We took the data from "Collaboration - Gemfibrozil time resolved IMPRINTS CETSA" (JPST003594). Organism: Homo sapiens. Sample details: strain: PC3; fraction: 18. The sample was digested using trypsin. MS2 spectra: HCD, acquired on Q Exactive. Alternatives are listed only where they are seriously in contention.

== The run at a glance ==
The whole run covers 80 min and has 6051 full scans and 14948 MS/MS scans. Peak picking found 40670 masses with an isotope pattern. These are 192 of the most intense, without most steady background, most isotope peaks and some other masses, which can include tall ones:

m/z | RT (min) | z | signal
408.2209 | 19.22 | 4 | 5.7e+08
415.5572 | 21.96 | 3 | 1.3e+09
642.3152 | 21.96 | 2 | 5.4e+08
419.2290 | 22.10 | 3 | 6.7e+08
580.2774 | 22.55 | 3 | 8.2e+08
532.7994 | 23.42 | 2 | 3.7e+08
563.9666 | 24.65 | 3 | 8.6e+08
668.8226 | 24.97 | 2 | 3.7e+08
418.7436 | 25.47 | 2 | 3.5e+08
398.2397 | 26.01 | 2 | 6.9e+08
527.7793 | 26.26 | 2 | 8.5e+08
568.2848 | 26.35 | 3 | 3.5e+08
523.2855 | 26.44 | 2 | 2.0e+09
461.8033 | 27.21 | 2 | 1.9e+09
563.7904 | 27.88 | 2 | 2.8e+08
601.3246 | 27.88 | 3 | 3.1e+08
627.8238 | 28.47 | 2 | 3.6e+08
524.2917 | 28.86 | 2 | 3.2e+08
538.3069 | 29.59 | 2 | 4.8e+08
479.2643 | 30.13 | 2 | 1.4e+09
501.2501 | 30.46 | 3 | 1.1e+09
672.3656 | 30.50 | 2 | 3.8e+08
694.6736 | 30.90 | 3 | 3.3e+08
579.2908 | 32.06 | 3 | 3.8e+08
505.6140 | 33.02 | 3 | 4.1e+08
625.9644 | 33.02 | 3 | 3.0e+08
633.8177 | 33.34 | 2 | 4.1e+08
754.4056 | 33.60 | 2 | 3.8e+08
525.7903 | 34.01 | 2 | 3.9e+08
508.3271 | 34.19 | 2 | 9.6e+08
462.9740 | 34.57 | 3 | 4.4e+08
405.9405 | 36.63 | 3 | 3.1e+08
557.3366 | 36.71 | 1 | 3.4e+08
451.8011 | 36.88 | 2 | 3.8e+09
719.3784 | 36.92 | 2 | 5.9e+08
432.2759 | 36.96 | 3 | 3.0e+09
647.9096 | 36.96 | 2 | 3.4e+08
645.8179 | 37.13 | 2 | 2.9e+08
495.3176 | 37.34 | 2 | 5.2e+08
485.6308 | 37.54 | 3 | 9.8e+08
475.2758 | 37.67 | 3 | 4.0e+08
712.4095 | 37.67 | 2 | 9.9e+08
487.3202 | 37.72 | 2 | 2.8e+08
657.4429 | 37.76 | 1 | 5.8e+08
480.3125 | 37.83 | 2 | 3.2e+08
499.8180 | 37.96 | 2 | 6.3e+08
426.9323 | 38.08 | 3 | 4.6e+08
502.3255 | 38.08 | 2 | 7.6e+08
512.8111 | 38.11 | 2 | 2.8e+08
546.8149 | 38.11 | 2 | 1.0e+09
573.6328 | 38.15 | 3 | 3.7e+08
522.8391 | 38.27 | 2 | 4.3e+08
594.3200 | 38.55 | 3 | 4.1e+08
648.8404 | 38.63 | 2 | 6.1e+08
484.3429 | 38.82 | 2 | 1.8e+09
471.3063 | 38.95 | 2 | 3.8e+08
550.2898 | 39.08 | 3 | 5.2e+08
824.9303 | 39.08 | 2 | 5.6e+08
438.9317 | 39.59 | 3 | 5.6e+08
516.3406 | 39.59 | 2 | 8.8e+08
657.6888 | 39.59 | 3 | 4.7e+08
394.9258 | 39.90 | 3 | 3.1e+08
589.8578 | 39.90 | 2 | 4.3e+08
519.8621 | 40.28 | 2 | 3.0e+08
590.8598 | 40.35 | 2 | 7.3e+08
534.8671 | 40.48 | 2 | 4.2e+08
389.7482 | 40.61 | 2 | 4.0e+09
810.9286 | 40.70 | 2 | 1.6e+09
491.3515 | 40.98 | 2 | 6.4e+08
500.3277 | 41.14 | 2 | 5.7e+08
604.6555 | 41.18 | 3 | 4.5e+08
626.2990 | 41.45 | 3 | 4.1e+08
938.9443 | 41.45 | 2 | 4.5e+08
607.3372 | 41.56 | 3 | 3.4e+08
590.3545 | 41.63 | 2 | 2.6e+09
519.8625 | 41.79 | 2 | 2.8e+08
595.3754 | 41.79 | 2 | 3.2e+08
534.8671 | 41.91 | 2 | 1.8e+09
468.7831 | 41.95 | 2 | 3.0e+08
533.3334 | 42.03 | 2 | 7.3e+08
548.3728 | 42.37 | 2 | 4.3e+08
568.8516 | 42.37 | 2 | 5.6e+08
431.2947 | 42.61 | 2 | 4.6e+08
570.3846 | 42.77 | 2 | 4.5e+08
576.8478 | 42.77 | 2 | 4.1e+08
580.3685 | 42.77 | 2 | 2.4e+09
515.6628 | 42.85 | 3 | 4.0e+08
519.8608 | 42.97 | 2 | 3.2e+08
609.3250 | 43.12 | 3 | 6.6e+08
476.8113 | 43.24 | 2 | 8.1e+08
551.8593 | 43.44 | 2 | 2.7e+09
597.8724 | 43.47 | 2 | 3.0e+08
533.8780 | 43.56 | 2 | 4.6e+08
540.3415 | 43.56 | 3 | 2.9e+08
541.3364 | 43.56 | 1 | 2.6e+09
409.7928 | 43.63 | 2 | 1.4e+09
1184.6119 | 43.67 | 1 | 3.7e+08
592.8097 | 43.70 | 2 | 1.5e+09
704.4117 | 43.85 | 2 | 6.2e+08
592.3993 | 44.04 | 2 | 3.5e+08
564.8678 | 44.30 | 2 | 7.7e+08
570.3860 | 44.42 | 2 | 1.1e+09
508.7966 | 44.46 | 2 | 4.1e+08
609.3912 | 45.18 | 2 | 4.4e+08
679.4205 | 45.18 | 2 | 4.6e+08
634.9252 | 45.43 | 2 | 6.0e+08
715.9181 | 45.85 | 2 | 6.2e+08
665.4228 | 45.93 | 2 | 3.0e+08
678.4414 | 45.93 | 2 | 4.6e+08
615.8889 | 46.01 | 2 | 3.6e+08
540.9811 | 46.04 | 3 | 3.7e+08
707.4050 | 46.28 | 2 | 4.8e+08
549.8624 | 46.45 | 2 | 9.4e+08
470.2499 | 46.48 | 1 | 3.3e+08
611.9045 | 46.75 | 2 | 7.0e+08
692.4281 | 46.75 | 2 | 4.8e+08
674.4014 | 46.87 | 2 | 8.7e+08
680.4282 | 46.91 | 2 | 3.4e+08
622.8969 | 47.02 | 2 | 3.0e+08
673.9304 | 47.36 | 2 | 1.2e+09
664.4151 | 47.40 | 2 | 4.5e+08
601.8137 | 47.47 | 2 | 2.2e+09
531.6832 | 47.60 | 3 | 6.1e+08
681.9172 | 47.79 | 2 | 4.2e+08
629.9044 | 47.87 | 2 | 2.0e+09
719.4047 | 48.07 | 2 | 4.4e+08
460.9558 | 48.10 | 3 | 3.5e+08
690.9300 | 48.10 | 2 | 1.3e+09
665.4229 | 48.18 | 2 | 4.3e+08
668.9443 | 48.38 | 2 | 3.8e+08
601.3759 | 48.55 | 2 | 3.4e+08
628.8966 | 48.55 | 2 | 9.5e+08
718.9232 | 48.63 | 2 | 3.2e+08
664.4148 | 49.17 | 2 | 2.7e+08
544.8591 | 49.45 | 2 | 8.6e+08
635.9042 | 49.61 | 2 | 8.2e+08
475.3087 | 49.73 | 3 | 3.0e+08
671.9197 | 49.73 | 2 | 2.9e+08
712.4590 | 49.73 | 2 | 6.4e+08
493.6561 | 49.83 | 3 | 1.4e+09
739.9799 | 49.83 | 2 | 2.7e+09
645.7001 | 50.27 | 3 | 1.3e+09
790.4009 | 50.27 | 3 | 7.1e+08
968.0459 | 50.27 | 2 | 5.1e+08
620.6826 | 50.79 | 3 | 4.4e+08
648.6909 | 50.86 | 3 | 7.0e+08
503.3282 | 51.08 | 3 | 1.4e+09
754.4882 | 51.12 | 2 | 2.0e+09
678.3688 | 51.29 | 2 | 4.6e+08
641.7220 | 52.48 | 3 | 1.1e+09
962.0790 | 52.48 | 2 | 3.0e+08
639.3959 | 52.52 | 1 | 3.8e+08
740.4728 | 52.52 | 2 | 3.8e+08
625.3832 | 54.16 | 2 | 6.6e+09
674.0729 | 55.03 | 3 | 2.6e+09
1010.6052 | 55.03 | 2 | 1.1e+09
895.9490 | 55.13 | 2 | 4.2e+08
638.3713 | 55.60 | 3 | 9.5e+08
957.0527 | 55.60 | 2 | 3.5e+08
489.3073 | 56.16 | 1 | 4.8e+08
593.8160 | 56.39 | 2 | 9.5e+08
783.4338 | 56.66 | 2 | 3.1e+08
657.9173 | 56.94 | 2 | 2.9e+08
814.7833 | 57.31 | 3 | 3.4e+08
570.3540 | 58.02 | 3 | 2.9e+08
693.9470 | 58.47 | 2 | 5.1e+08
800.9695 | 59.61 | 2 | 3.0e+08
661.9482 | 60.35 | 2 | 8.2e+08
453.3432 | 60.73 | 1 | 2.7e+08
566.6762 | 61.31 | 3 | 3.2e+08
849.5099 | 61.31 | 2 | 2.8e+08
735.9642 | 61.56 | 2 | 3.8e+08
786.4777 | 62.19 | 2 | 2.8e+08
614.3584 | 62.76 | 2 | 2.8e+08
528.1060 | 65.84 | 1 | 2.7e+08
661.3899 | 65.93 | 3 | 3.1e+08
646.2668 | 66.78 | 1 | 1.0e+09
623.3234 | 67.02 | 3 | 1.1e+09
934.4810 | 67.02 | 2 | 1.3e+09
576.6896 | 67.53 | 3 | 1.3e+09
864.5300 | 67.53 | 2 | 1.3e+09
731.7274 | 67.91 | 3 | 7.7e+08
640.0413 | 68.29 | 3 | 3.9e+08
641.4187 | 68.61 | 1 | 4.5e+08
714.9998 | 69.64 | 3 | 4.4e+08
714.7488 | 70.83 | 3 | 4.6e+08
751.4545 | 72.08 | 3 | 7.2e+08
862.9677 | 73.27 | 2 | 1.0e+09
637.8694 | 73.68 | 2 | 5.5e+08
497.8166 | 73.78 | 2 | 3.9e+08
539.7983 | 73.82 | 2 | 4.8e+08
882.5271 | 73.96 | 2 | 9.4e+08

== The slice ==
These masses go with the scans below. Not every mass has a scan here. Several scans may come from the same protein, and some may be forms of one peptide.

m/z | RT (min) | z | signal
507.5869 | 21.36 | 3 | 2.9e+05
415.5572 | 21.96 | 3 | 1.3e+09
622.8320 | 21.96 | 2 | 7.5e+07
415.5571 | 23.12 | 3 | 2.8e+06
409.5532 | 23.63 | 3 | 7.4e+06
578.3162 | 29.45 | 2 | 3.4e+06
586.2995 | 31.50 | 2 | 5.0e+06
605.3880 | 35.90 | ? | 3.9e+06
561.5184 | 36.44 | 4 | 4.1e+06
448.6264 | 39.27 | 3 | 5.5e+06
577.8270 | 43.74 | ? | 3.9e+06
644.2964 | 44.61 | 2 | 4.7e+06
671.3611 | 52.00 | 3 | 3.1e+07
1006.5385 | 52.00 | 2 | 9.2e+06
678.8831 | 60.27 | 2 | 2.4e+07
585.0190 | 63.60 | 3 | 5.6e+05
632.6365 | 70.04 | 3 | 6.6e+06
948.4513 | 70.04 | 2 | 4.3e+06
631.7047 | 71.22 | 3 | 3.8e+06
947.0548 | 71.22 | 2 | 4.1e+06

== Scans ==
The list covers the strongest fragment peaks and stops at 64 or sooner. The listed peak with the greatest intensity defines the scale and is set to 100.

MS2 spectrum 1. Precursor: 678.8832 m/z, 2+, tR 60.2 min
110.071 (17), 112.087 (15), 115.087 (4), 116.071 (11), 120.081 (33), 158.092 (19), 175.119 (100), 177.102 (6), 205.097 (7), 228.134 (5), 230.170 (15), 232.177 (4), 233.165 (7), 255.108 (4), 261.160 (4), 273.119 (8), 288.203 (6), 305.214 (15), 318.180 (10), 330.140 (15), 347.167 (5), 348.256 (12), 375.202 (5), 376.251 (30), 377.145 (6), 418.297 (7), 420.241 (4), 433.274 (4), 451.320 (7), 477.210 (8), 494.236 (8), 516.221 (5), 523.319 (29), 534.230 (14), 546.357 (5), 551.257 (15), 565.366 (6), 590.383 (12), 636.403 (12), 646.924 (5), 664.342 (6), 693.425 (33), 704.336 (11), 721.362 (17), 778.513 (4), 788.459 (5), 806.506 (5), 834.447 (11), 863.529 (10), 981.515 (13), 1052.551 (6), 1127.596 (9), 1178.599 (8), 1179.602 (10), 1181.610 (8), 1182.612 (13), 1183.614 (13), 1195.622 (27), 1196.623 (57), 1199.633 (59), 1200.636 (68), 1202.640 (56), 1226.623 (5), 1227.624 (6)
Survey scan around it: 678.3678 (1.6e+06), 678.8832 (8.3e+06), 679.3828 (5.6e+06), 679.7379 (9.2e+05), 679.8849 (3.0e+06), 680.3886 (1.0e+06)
Interpreted peaks:
- y1, 175.119
- y3, 347.167
- y4, 494.236
- y5, 551.257
- y6, 664.342
- y7, 721.362
- y8, 834.447
- y9, 981.515
- b1, 376.251
- b2, 523.319
- b3, 636.403
- b4, 693.425
- b5, 806.506
- b6, 863.529
- y1-17, 158.092
- y2-17, 273.119
- y3-17, 330.140
- y4-17, 477.210
- y5-17, 534.230
- y7-17, 704.336
- a1, 348.256
- a5, 778.513
- GF-28 internal, 177.102
- GF internal, 205.097
- GIG internal, 228.134
- FI-28 internal, 233.165
- FI internal, 261.160
- FIG internal, 318.180
- GIGF internal, 375.202
- GFGD internal, 377.145
- R-17 immonium, 112.087
- F immonium, 120.081
- whole tag, 305.214
Potential peptides:
#1 [+304.2071]-AFIGIGFGDR | high

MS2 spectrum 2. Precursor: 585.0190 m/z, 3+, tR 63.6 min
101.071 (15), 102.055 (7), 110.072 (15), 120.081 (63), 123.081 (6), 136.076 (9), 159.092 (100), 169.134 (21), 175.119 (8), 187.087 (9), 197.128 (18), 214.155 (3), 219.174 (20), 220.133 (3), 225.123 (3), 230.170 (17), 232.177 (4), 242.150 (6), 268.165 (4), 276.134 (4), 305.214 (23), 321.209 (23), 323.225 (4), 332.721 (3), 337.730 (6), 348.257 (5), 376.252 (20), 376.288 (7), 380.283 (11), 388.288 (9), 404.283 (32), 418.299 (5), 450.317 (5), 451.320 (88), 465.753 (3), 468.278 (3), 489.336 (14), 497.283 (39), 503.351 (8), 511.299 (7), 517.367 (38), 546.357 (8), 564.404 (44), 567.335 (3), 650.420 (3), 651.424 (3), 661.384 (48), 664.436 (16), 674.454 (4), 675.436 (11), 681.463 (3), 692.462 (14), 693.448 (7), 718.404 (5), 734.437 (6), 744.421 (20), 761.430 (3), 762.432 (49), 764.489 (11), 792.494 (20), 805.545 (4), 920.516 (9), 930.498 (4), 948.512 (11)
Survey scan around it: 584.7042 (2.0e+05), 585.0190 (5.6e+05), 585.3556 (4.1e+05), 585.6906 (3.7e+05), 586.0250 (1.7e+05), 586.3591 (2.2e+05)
Interpreted peaks:
- y1, 451.320
- y2, 564.404
- y3, 692.462
- y4, 805.545
- b1, 376.252
- b2, 489.336
- b3, 546.357
- b4, 661.384
- b5, 762.432
- b6, 948.512
- y3-18, 674.454
- y3-17, 675.436
- b5-18, 744.421
- b6-18, 930.498
- a1, 348.257
- a5, 734.437
- a6, 920.516
- LQ-28 internal, 214.155
- LQ internal, 242.150
- Q immonium, 101.071
- W immonium, 159.092
- whole tag, 305.214
Potential peptides:
#1 [+304.2071]-ALGDTWLQIK[+304.2071] | high

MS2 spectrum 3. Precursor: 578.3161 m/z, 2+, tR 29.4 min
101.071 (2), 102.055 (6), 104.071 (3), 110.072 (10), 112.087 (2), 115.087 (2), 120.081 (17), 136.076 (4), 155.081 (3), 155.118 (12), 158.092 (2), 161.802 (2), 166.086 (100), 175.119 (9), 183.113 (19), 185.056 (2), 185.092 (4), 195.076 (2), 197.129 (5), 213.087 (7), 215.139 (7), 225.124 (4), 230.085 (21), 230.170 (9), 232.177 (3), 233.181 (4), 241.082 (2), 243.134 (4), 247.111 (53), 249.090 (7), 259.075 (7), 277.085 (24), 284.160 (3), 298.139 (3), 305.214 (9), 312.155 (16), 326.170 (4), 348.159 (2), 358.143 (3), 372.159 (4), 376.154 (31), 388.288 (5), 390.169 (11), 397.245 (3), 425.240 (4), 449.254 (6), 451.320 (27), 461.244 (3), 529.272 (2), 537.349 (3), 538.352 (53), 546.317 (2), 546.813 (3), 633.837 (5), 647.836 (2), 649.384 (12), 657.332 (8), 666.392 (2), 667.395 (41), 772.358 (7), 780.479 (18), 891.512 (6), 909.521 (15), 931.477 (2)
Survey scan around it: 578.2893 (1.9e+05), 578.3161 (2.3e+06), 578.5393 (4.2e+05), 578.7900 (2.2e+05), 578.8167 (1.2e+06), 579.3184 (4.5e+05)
Interpreted peaks:
- y1, 451.320
- y2, 538.352
- y3, 667.395
- y4, 780.479
- y5, 909.521
- b2, 247.111
- b3, 376.154
- y3-18, 649.384
- y5-18, 891.512
- b2-64, 183.113
- b3-64, 312.155
- b3-18, 358.143
- b4-64, 425.240
- a3, 348.159
- prec-64^2, 546.317
- M[+15.9949]EL-18 internal, 372.159
- M[+15.9949]EL internal, 390.169
- E immonium, 102.055
- whole tag, 305.214
Potential peptides:
#1 VM[+15.9949]ELESK[+304.2071] | high

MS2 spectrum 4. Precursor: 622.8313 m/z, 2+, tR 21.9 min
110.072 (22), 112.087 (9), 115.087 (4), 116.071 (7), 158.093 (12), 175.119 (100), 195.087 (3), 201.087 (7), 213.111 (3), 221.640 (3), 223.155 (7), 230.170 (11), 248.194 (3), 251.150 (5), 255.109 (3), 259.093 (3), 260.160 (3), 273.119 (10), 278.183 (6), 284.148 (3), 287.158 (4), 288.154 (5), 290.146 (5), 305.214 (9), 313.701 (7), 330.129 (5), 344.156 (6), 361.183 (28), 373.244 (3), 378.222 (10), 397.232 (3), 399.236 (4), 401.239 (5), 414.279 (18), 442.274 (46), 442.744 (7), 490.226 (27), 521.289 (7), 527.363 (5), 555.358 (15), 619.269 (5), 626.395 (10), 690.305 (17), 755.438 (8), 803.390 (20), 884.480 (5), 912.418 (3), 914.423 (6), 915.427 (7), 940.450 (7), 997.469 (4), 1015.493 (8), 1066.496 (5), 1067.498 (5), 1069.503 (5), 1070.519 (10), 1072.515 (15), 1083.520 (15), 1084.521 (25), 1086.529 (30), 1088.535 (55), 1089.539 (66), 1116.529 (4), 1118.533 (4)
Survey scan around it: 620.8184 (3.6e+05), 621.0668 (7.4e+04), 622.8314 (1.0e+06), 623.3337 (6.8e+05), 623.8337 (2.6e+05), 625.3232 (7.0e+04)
Interpreted peaks:
- y1, 175.119
- y2, 290.146
- y3, 361.183
- y4, 490.226
- y5, 619.269
- y6, 690.305
- y7, 803.390
- b1, 442.274
- b2, 555.358
- b3, 626.395
- b4, 755.438
- b4^2, 378.222
- b5, 884.480
- b5^2, 442.744
- y1-17, 158.093
- y2-17, 273.119
- y3-17, 344.156
- a1, 414.279
- a2, 527.363
- AE internal, 201.087
- EE internal, 259.093
- AEE internal, 330.129
- H immonium, 110.072
- R-17 immonium, 112.087
- whole tag, 305.214
Potential peptides:
#1 [+304.2071]-HIAEEADR | high

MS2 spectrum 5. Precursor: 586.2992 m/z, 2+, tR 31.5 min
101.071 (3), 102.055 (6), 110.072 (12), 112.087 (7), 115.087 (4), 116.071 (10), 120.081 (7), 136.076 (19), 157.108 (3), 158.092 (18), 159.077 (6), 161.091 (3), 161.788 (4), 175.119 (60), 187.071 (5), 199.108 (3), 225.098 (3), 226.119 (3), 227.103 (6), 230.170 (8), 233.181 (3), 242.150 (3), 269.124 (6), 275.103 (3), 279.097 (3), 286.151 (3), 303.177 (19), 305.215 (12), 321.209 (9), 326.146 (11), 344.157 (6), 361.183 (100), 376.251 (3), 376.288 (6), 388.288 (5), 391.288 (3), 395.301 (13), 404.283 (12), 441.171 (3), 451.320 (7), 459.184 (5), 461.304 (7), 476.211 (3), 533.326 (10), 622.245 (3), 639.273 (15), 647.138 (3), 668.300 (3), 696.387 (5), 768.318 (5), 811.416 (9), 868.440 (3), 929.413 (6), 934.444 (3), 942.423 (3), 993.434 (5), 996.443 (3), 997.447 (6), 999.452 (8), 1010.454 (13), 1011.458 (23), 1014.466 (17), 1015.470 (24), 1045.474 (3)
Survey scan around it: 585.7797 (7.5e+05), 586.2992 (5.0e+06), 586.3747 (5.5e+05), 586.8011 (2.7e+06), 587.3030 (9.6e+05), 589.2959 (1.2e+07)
Interpreted peaks:
- y1, 175.119
- y3, 361.183
- y4, 476.211
- y5, 639.273
- y6, 768.318
- b1, 404.283
- b2, 533.326
- b3, 696.387
- b4, 811.416
- b5, 868.440
- y1-18, 157.108
- y1-17, 158.092
- y2-18, 286.151
- y3-17, 344.157
- y4-17, 459.184
- y5-17, 622.245
- a1, 376.288
- GE-28 internal, 159.077
- GE internal, 187.071
- YD internal, 279.097
- E immonium, 102.055
- R-17 immonium, 112.087
- Y immonium, 136.076
- whole tag, 305.215
Potential peptides:
#1 [+304.2071]-VEYDGER | high

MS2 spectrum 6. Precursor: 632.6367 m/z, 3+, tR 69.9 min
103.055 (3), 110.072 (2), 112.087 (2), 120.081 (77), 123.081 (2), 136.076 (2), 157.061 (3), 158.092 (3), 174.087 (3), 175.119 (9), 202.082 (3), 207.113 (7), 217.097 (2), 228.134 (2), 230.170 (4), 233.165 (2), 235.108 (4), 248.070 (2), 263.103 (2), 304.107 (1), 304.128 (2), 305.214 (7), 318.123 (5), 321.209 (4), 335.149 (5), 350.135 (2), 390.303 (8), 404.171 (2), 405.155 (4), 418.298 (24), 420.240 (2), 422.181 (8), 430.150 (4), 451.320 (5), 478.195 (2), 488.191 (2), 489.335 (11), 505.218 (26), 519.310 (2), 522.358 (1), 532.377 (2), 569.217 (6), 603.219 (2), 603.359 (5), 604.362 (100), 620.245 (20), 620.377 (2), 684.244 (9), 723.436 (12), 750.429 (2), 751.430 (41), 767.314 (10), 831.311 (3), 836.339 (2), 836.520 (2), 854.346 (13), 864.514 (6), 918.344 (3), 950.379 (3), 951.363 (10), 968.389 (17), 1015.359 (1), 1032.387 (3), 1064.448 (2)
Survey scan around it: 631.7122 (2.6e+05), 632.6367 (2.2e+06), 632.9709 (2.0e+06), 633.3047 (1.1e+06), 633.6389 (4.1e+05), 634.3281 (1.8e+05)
Interpreted peaks:
- y1, 175.119
- y2, 335.149
- y3, 422.181
- y4, 569.217
- y5, 684.244
- y6, 831.311
- y7, 918.344
- y8, 1032.387
- b1, 418.298
- b2, 489.335
- b3, 604.362
- b4, 751.430
- b5, 864.514
- y1-17, 158.092
- y2-17, 318.123
- y3-18, 404.171
- y3-17, 405.155
- y4-64, 505.218
- y5-64, 620.245
- y6-64, 767.314
- y7-64, 854.346
- y8-64, 968.389
- y8-17, 1015.359
- a1, 390.303
- a4, 723.436
- a5, 836.520
- NS-28 internal, 174.087
- NS internal, 202.082
- SF-28 internal, 207.113
- SF-18 internal, 217.097
- LN internal, 228.134
- SF internal, 235.108
- SC[+57.0215] internal, 248.070
- DF internal, 263.103
- SFD internal, 350.135
- R-17 immonium, 112.087
- F immonium, 120.081
- whole tag, 305.214
Potential peptides:
#1 [+304.2071]-IADFLNSFDM[+15.9949]SC[+57.0215]R | high

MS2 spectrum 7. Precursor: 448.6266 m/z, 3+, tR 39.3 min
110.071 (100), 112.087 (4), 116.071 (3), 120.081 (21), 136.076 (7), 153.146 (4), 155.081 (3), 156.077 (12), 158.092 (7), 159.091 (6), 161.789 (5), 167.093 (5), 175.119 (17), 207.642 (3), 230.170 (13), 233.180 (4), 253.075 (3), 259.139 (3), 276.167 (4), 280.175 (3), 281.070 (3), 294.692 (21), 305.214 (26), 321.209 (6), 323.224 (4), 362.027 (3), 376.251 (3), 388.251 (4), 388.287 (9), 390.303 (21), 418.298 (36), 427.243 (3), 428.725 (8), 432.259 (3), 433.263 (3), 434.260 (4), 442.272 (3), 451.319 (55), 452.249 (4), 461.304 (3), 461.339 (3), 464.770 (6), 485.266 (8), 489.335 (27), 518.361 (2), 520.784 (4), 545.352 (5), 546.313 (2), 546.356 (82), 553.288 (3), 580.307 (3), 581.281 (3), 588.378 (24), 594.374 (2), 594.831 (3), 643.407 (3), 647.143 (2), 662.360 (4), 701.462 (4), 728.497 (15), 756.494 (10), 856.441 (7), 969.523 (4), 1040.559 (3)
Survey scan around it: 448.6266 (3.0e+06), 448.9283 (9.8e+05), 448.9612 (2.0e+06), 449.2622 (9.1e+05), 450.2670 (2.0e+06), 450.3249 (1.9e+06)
Interpreted peaks:
- y1, 451.319
- y2, 588.378
- y2^2, 294.692
- y3, 701.462
- b1, 418.298
- b2, 489.335
- b3, 546.356
- b4, 643.407
- b5, 756.494
- a1, 390.303
- a2, 461.339
- a3, 518.361
- a5, 728.497
- GP internal, 155.081
- H immonium, 110.071
- whole tag, 305.214
Potential peptides:
#1 [+304.2071]-LAGPLHK[+304.2071] | high

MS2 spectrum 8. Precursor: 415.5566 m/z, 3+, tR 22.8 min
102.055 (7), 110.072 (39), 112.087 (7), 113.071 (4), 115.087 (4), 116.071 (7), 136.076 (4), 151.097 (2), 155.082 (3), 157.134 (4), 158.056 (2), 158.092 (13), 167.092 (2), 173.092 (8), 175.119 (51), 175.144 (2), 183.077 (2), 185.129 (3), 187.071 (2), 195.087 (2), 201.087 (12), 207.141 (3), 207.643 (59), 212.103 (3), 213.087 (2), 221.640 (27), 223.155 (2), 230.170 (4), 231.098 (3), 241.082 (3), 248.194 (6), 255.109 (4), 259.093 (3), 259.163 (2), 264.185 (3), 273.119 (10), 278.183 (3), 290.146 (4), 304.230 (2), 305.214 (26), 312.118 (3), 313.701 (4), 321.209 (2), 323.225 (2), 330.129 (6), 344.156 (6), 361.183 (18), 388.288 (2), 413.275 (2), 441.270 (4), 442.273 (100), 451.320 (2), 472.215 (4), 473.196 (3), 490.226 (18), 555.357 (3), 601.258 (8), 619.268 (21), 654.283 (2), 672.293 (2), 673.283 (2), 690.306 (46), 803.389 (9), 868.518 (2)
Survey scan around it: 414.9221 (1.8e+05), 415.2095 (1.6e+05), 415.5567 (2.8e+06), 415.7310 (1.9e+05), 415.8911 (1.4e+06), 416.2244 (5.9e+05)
Same neutral mass as scan 4, at another charge. The peaks in common include that scan's b2, y1, y2, y3, y4, y5, y6 and y7.
Interpreted peaks:
- y1, 175.119
- y2, 290.146
- y3, 361.183
- y4, 490.226
- y5, 619.268
- y6, 690.306
- y7, 803.389
- b1, 442.273
- b1^2, 221.640
- b2, 555.357
- b2^2, 278.183
- b3^2, 313.701
- y1-17, 158.092
- y2-17, 273.119
- y3-17, 344.156
- y4-18, 472.215
- y4-17, 473.196
- y5-18, 601.258
- y6-18, 672.293
- y6-17, 673.283
- IA-28 internal, 157.134
- AE-28 internal, 173.092
- AE-18 internal, 183.077
- IA internal, 185.129
- AD internal, 187.071
- AE internal, 201.087
- EE-28 internal, 231.098
- EE-18 internal, 241.082
- EE internal, 259.093
- AEE-18 internal, 312.118
- AEE internal, 330.129
- E immonium, 102.055
- H immonium, 110.072
- R-17 immonium, 112.087
- whole tag, 305.214
Potential peptides:
#1 [+304.2071]-HIAEEADR | high

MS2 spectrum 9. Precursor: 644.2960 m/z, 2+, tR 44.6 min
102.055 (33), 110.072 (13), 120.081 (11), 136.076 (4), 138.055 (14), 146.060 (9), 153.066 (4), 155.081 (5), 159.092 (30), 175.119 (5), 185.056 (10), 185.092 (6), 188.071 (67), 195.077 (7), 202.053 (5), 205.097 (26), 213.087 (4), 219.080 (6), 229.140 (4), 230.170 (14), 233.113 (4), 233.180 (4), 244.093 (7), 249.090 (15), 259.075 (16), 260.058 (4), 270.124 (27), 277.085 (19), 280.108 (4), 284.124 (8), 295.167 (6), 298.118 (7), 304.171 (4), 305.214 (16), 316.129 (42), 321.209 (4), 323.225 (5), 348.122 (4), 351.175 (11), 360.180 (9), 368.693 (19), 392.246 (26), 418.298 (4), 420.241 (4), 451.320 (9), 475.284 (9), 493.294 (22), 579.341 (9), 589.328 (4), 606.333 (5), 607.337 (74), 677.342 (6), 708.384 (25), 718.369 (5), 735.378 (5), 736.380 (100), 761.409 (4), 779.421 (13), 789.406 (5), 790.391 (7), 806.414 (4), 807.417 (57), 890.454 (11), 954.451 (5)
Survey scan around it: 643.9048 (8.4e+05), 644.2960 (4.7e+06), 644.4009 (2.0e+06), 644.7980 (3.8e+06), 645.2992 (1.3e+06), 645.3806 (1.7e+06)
Interpreted peaks:
- y1, 205.097
- b1, 392.246
- b2, 493.294
- b3, 607.337
- b4, 736.380
- b5, 807.417
- b6, 954.451
- y2-18, 316.129
- b2-18, 475.284
- b3-18, 589.328
- b4-18, 718.369
- b5-18, 789.406
- b5-17, 790.391
- b6-64, 890.454
- a3, 579.341
- a4, 708.384
- a5, 779.421
- AM[+15.9949] internal, 219.080
- NE internal, 244.093
- M[+15.9949]E-28 internal, 249.090
- M[+15.9949]E-18 internal, 259.075
- M[+15.9949]E internal, 277.085
- EAM[+15.9949] internal, 348.122
- E immonium, 102.055
- W immonium, 159.092
- whole tag, 305.214
Potential peptides:
#1 [+304.2071]-STNEAM[+15.9949]EW | high

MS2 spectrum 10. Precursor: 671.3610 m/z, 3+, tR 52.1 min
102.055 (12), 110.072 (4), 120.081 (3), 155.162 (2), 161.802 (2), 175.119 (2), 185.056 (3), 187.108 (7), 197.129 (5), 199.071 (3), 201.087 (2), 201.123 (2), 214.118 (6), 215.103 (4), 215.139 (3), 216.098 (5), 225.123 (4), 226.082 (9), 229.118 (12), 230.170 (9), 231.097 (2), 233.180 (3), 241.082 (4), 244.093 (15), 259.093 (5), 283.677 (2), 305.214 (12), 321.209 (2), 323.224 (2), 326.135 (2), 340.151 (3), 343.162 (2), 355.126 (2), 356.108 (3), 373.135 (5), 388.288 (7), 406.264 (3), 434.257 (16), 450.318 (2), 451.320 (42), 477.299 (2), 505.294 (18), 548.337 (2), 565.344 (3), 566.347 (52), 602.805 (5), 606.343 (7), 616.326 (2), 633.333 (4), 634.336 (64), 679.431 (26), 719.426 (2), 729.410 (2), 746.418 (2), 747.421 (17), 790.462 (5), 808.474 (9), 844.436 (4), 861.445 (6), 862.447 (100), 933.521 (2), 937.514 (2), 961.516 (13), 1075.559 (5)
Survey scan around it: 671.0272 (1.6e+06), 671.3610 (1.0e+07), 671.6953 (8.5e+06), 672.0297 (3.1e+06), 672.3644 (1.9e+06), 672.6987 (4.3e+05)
Interpreted peaks:
- y1, 451.320
- y2, 566.347
- y2^2, 283.677
- y3, 679.431
- y4, 808.474
- y5, 937.514
- y8^2, 633.333
- b1, 434.257
- b2, 505.294
- b3, 634.336
- b4, 747.421
- b5, 862.447
- b6, 961.516
- b7, 1075.559
- y2-18, 548.337
- y4-18, 790.462
- b3-18, 616.326
- b4-18, 729.410
- b5-18, 844.436
- a1, 406.264
- a2, 477.299
- a3, 606.343
- a4, 719.426
- a6, 933.521
- DV-28 internal, 187.108
- AE internal, 201.087
- LD-28 internal, 201.123
- VN internal, 214.118
- DV internal, 215.103
- NE-28 internal, 216.098
- NE-18 internal, 226.082
- LD internal, 229.118
- EE-28 internal, 231.097
- EE-18 internal, 241.082
- NE internal, 244.093
- EE internal, 259.093
- VNE internal, 343.162
- NEE-18 internal, 355.126
- NEE internal, 373.135
- E immonium, 102.055
- whole tag, 305.214
Potential peptides:
#1 [+304.2071]-EAELDVNEELDK[+304.2071] | high

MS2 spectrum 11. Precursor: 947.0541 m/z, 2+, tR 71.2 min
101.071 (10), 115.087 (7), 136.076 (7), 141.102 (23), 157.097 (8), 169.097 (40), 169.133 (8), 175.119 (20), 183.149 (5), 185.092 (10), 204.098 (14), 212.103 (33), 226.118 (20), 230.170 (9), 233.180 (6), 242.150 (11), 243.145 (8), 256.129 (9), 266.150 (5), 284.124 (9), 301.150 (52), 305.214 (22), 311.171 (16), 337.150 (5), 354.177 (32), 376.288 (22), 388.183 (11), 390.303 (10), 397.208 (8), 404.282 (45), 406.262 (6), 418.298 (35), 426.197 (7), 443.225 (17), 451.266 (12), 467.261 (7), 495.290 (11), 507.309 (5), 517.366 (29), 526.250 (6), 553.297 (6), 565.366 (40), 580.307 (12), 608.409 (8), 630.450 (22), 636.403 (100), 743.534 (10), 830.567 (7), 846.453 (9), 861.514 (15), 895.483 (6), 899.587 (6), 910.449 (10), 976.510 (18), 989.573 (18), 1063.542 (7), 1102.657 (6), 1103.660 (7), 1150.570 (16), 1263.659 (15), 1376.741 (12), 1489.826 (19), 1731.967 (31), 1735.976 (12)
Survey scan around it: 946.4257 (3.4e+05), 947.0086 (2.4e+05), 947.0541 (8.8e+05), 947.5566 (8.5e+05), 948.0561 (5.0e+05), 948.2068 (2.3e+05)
Interpreted peaks:
- y1, 175.119
- y3, 451.266
- y4, 580.307
- y8, 976.510
- y9, 1063.542
- y10, 1150.570
- y11, 1263.659
- y12, 1376.741
- y13, 1489.826
- b1, 404.282
- b2, 517.366
- b3, 630.450
- b4, 743.534
- b5, 830.567
- b6-18, 899.587
- a1, 376.288
- PGLE internal, 397.208
- PGLEE internal, 526.250
- Y immonium, 136.076
- whole tag, 305.214
Potential peptides:
#1 [+304.2071]-VLLLSSPGLEELYR | high
Probable second peptide in the scan: [+304.2071]-LFAPQQILQC[+57.0215]SPAN/2 at m/z 946.01, with y2 204.098, y3 301.150, y4 388.183, b2 565.366, b3 636.403, b5 861.514, b6 989.573, b7 1102.657

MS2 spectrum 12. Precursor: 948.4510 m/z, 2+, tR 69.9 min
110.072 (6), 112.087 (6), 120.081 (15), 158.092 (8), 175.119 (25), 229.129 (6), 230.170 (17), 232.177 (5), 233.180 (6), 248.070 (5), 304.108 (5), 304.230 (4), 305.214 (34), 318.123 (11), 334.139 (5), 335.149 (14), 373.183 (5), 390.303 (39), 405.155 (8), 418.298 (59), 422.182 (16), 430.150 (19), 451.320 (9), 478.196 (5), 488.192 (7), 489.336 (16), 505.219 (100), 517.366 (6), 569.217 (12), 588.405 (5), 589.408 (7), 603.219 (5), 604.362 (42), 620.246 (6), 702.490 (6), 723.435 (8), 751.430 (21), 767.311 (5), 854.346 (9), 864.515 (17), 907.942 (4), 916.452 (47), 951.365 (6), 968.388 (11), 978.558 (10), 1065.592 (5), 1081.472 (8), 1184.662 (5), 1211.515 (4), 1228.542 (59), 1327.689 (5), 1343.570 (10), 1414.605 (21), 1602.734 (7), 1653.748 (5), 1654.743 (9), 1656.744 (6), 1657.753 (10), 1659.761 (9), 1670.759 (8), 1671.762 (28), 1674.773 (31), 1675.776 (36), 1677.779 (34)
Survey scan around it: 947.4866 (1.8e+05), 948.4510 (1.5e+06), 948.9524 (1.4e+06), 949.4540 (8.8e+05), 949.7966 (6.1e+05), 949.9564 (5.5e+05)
The same neutral mass as scan 6, at another charge and at about the same time. The peaks in common include scan 6's b2, b3, b4, b5, y1, y2, y3 and y4.
Interpreted peaks:
- y1, 175.119
- y2, 335.149
- y3, 422.182
- y4, 569.217
- b1, 418.298
- b2, 489.336
- b3, 604.362
- b4, 751.430
- b5, 864.515
- b6, 978.558
- b7, 1065.592
- b9, 1327.689
- y1-17, 158.092
- y2-17, 318.123
- y3-17, 405.155
- y4-64, 505.219
- y5-64, 620.246
- y6-64, 767.311
- y7-64, 854.346
- y8-64, 968.388
- y9-64, 1081.472
- y10-64, 1228.542
- y11-64, 1343.570
- y12-64, 1414.605
- a1, 390.303
- a4, 723.435
- prec-64^2, 916.452
- ADF internal, 334.139
- R-17 immonium, 112.087
- F immonium, 120.081
- whole tag, 305.214
Potential peptides:
#1 [+304.2071]-IADFLNSFDM[+15.9949]SC[+57.0215]R | high

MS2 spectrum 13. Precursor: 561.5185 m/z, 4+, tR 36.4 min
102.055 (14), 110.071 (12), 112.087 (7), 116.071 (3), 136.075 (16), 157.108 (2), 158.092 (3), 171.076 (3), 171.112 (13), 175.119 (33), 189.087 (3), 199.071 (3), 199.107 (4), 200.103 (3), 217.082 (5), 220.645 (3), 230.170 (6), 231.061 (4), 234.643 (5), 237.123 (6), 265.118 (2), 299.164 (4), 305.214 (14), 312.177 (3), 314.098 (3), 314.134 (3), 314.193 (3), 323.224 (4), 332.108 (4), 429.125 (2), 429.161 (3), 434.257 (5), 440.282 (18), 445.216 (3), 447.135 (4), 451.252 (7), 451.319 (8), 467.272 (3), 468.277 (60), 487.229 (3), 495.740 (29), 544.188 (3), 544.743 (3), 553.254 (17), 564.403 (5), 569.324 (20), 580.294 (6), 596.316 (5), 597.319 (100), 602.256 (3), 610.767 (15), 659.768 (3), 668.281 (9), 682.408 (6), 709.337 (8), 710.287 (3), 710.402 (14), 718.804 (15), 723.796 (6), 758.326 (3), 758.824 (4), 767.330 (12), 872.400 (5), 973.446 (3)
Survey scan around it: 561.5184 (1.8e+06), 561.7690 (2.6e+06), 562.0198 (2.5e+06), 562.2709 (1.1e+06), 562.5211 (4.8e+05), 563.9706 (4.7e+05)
Interpreted peaks:
- y1, 175.119
- y3^2, 234.643
- y4^2, 299.164
- y6^2, 445.216
- y7^2, 495.740
- y8^2, 553.254
- y9^2, 610.767
- y10^2, 668.281
- y11^2, 718.804
- y12^2, 767.330
- b1, 468.277
- b2, 597.319
- b3, 710.402
- y1-18, 157.108
- y1-17, 158.092
- y2-17, 314.193
- y3-17, 451.252
- y4-17, 580.294
- y5-17, 709.337
- y6-17, 872.400
- y7-17, 973.446
- y7-17^2, 487.229
- y8-17^2, 544.743
- y9-17^2, 602.256
- y10-17^2, 659.768
- y11-17^2, 710.287
- y12-18^2, 758.326
- y12-17^2, 758.824
- a1, 440.282
- a2, 569.324
- a3, 682.408
- PT-28 internal, 171.112
- TD-28 internal, 189.087
- TD-18 internal, 199.071
- PT internal, 199.107
- TD internal, 217.082
- DD internal, 231.061
- TY-28 internal, 237.123
- TY internal, 265.118
- TDD-18 internal, 314.098
- PTD internal, 314.134
- TDD internal, 332.108
- PTDD internal, 429.161
- TDDD internal, 447.135
- PTDDD internal, 544.188
- E immonium, 102.055
- H immonium, 110.071
- R-17 immonium, 112.087
- Y immonium, 136.075
- whole tag, 305.214
Potential peptides:
#1 [+304.2071]-YELPTDDDTYEEHRR | high

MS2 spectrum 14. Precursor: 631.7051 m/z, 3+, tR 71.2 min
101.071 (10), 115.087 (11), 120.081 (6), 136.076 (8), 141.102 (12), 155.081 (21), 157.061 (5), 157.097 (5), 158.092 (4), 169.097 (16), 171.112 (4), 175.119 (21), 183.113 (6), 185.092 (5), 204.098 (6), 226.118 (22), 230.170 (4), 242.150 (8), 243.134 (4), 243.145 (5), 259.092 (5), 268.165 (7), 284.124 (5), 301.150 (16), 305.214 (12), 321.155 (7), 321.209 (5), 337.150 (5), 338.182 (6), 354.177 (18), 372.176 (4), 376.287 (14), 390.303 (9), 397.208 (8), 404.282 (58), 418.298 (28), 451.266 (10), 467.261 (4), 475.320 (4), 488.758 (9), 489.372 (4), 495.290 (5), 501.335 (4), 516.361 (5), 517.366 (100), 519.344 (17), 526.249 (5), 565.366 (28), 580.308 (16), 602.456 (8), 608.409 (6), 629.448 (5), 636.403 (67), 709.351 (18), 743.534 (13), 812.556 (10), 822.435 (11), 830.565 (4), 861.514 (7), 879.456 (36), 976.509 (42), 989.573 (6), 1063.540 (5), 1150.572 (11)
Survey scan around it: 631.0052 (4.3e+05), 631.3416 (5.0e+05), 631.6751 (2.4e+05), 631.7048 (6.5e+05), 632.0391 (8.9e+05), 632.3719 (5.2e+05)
Same neutral mass as scan 11, at another charge and at about the same time. Shared peaks include that scan's b4, b5, y1, y3, y4, y8, y9 and y10.
Interpreted peaks:
- y1, 175.119
- y2, 338.182
- y3, 451.266
- y4, 580.308
- y5, 709.351
- y6, 822.435
- y7, 879.456
- y8, 976.509
- y8^2, 488.758
- y9, 1063.540
- y10, 1150.572
- b1, 404.282
- b2, 517.366
- b4, 743.534
- b5, 830.565
- y1-17, 158.092
- y2-17, 321.155
- b5-18, 812.556
- a1, 376.287
- a2, 489.372
- a3, 602.456
- PG internal, 155.081
- SP-28 internal, 157.097
- GL internal, 171.112
- SP internal, 185.092
- LE internal, 243.134
- EE internal, 259.092
- PGL internal, 268.165
- LEE internal, 372.176
- PGLE internal, 397.208
- PGLEE internal, 526.249
- Y immonium, 136.076
- whole tag, 305.214
Potential peptides:
#1 [+304.2071]-VLLLSSPGLEELYR | high
Probable second peptide in the scan: [+304.2071]-LFAPQQILQC[+57.0215]SPAN/3 at m/z 631.01, with y2 204.098, y3 301.150, b2 565.366, b3 636.403, b5 861.514, b6 989.573

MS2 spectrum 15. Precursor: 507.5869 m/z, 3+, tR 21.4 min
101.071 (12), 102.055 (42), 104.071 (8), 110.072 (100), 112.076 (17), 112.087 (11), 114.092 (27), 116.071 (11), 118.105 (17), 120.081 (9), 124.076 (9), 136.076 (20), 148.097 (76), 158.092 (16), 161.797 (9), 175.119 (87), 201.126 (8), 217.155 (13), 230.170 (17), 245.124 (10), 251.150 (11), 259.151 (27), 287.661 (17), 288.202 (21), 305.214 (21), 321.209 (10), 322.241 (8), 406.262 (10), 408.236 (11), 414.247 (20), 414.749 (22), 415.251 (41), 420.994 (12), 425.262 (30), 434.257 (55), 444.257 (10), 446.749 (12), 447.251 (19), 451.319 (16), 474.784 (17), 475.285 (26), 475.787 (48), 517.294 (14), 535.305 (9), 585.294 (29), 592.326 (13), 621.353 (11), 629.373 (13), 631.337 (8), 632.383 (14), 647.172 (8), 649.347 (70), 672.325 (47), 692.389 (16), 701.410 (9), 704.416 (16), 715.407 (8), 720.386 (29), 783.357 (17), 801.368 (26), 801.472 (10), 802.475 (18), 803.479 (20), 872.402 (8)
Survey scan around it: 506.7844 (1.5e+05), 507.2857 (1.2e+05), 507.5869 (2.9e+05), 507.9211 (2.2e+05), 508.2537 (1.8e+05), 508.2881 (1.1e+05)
Interpreted peaks:
- y1, 175.119
- y2, 288.202
- y3, 425.262
- y4, 585.294
- y5, 672.325
- y6, 801.368
- y7, 872.402
- b1, 434.257
- b2, 535.305
- b3, 592.326
- b4, 649.347
- b5, 720.386
- y1-17, 158.092
- y3-17, 408.236
- y6-18, 783.357
- b2-18, 517.294
- b4-18, 631.337
- a1, 406.262
- a4, 621.353
- a5, 692.389
- HI internal, 251.150
- E immonium, 102.055
- H immonium, 110.072
- R-17 immonium, 112.087
- whole tag, 305.214
Potential peptides:
#1 [+304.2071]-ETGGAESC[+57.0215]HIR | high

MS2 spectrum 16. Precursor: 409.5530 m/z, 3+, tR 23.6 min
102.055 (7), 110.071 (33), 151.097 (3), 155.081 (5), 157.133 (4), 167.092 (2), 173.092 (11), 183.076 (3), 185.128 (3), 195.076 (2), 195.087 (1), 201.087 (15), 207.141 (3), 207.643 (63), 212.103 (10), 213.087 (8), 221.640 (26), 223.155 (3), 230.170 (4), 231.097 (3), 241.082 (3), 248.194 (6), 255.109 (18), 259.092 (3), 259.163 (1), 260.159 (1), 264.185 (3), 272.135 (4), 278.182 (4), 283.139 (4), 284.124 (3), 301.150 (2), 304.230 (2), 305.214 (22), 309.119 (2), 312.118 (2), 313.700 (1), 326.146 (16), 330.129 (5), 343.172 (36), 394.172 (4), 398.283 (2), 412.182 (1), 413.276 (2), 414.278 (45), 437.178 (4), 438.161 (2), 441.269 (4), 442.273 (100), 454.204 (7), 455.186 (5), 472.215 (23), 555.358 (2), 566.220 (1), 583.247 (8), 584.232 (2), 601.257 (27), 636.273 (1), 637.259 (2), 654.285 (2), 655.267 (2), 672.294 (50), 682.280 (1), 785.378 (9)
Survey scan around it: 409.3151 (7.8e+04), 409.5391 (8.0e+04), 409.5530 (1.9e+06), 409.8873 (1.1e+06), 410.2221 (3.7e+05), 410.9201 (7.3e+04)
Against scan 8, this peptide measures about 18.01 Da lighter. The peaks in common include that scan's b1, b1^2, b2, b2^2 and b3^2. Moved by the same mass: that scan's y2 to 272.135, y3 to 343.172, y4 to 472.215, y5 to 601.257, y6 to 672.294.
Interpreted peaks:
- y2, 272.135
- y3, 343.172
- y4, 472.215
- y5, 601.257
- y6, 672.294
- y7, 785.378
- b1, 442.273
- b1^2, 221.640
- b2, 555.358
- b2^2, 278.182
- b3^2, 313.700
- y2-17, 255.109
- y3-17, 326.146
- y4-18, 454.204
- y4-17, 455.186
- y5-18, 583.247
- y5-17, 584.232
- y6-18, 654.285
- y6-17, 655.267
- a1, 414.278
- IA-28 internal, 157.133
- AE-28 internal, 173.092
- AE-18 internal, 183.076
- IA internal, 185.128
- AE internal, 201.087
- EE-28 internal, 231.097
- EE-18 internal, 241.082
- EE internal, 259.092
- AEE-18 internal, 312.118
- AEE internal, 330.129
- E immonium, 102.055
- H immonium, 110.071
- whole tag, 305.214
Potential peptides:
#1 [+304.2071]-HIAEEAD[-18.0106]R | fairly high

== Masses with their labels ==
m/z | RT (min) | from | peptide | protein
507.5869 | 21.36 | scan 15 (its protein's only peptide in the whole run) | [+304.2071]-ETGGAESC[+57.0215]HIR | PTX3 (rests on one peptide)
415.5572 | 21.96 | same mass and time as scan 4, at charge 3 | [+304.2071]-HIAEEADR | TPM3 (or a close relative)
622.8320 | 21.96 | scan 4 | [+304.2071]-HIAEEADR | TPM3 (or a close relative)
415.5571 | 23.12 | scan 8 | [+304.2071]-HIAEEADR | TPM3 (or a close relative)
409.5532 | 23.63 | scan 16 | [+304.2071]-HIAEEAD[-18.0106]R | TPM3 (or a close relative)
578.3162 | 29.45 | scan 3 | VM[+15.9949]ELESK[+304.2071] | PAFAH1B1
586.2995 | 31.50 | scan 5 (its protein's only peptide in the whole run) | [+304.2071]-VEYDGER | PLK1 (rests on one peptide)
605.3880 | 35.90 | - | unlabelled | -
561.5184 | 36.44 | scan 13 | [+304.2071]-YELPTDDDTYEEHRR | RNF181
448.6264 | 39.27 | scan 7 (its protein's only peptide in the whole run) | [+304.2071]-LAGPLHK[+304.2071] | ANKMY2 (rests on one peptide)
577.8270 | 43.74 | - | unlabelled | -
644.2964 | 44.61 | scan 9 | [+304.2071]-STNEAM[+15.9949]EW | HSPA4
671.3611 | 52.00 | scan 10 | [+304.2071]-EAELDVNEELDK[+304.2071] | PAFAH1B1
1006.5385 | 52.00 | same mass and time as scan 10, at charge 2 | [+304.2071]-EAELDVNEELDK[+304.2071] | PAFAH1B1
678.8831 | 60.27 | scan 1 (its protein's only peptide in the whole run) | [+304.2071]-AFIGIGFGDR | NECAP2 (rests on one peptide)
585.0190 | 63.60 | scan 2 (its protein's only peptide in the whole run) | [+304.2071]-ALGDTWLQIK[+304.2071] | VGLL4 (rests on one peptide)
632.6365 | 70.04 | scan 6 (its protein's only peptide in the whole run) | [+304.2071]-IADFLNSFDM[+15.9949]SC[+57.0215]R | BRK1 (rests on one peptide)
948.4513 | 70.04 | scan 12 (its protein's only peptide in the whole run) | [+304.2071]-IADFLNSFDM[+15.9949]SC[+57.0215]R | BRK1 (rests on one peptide)
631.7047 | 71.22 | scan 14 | [+304.2071]-VLLLSSPGLEELYR | CCAR2
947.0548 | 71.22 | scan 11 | [+304.2071]-VLLLSSPGLEELYR | CCAR2

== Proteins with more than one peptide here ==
- Scans 3 and 10: 2 peptides of Platelet-activating factor acetylhydrolase IB subunit beta (PAFAH1B1, P43034). These scans cover residues 34-45 and 65-71 of its 410 residues.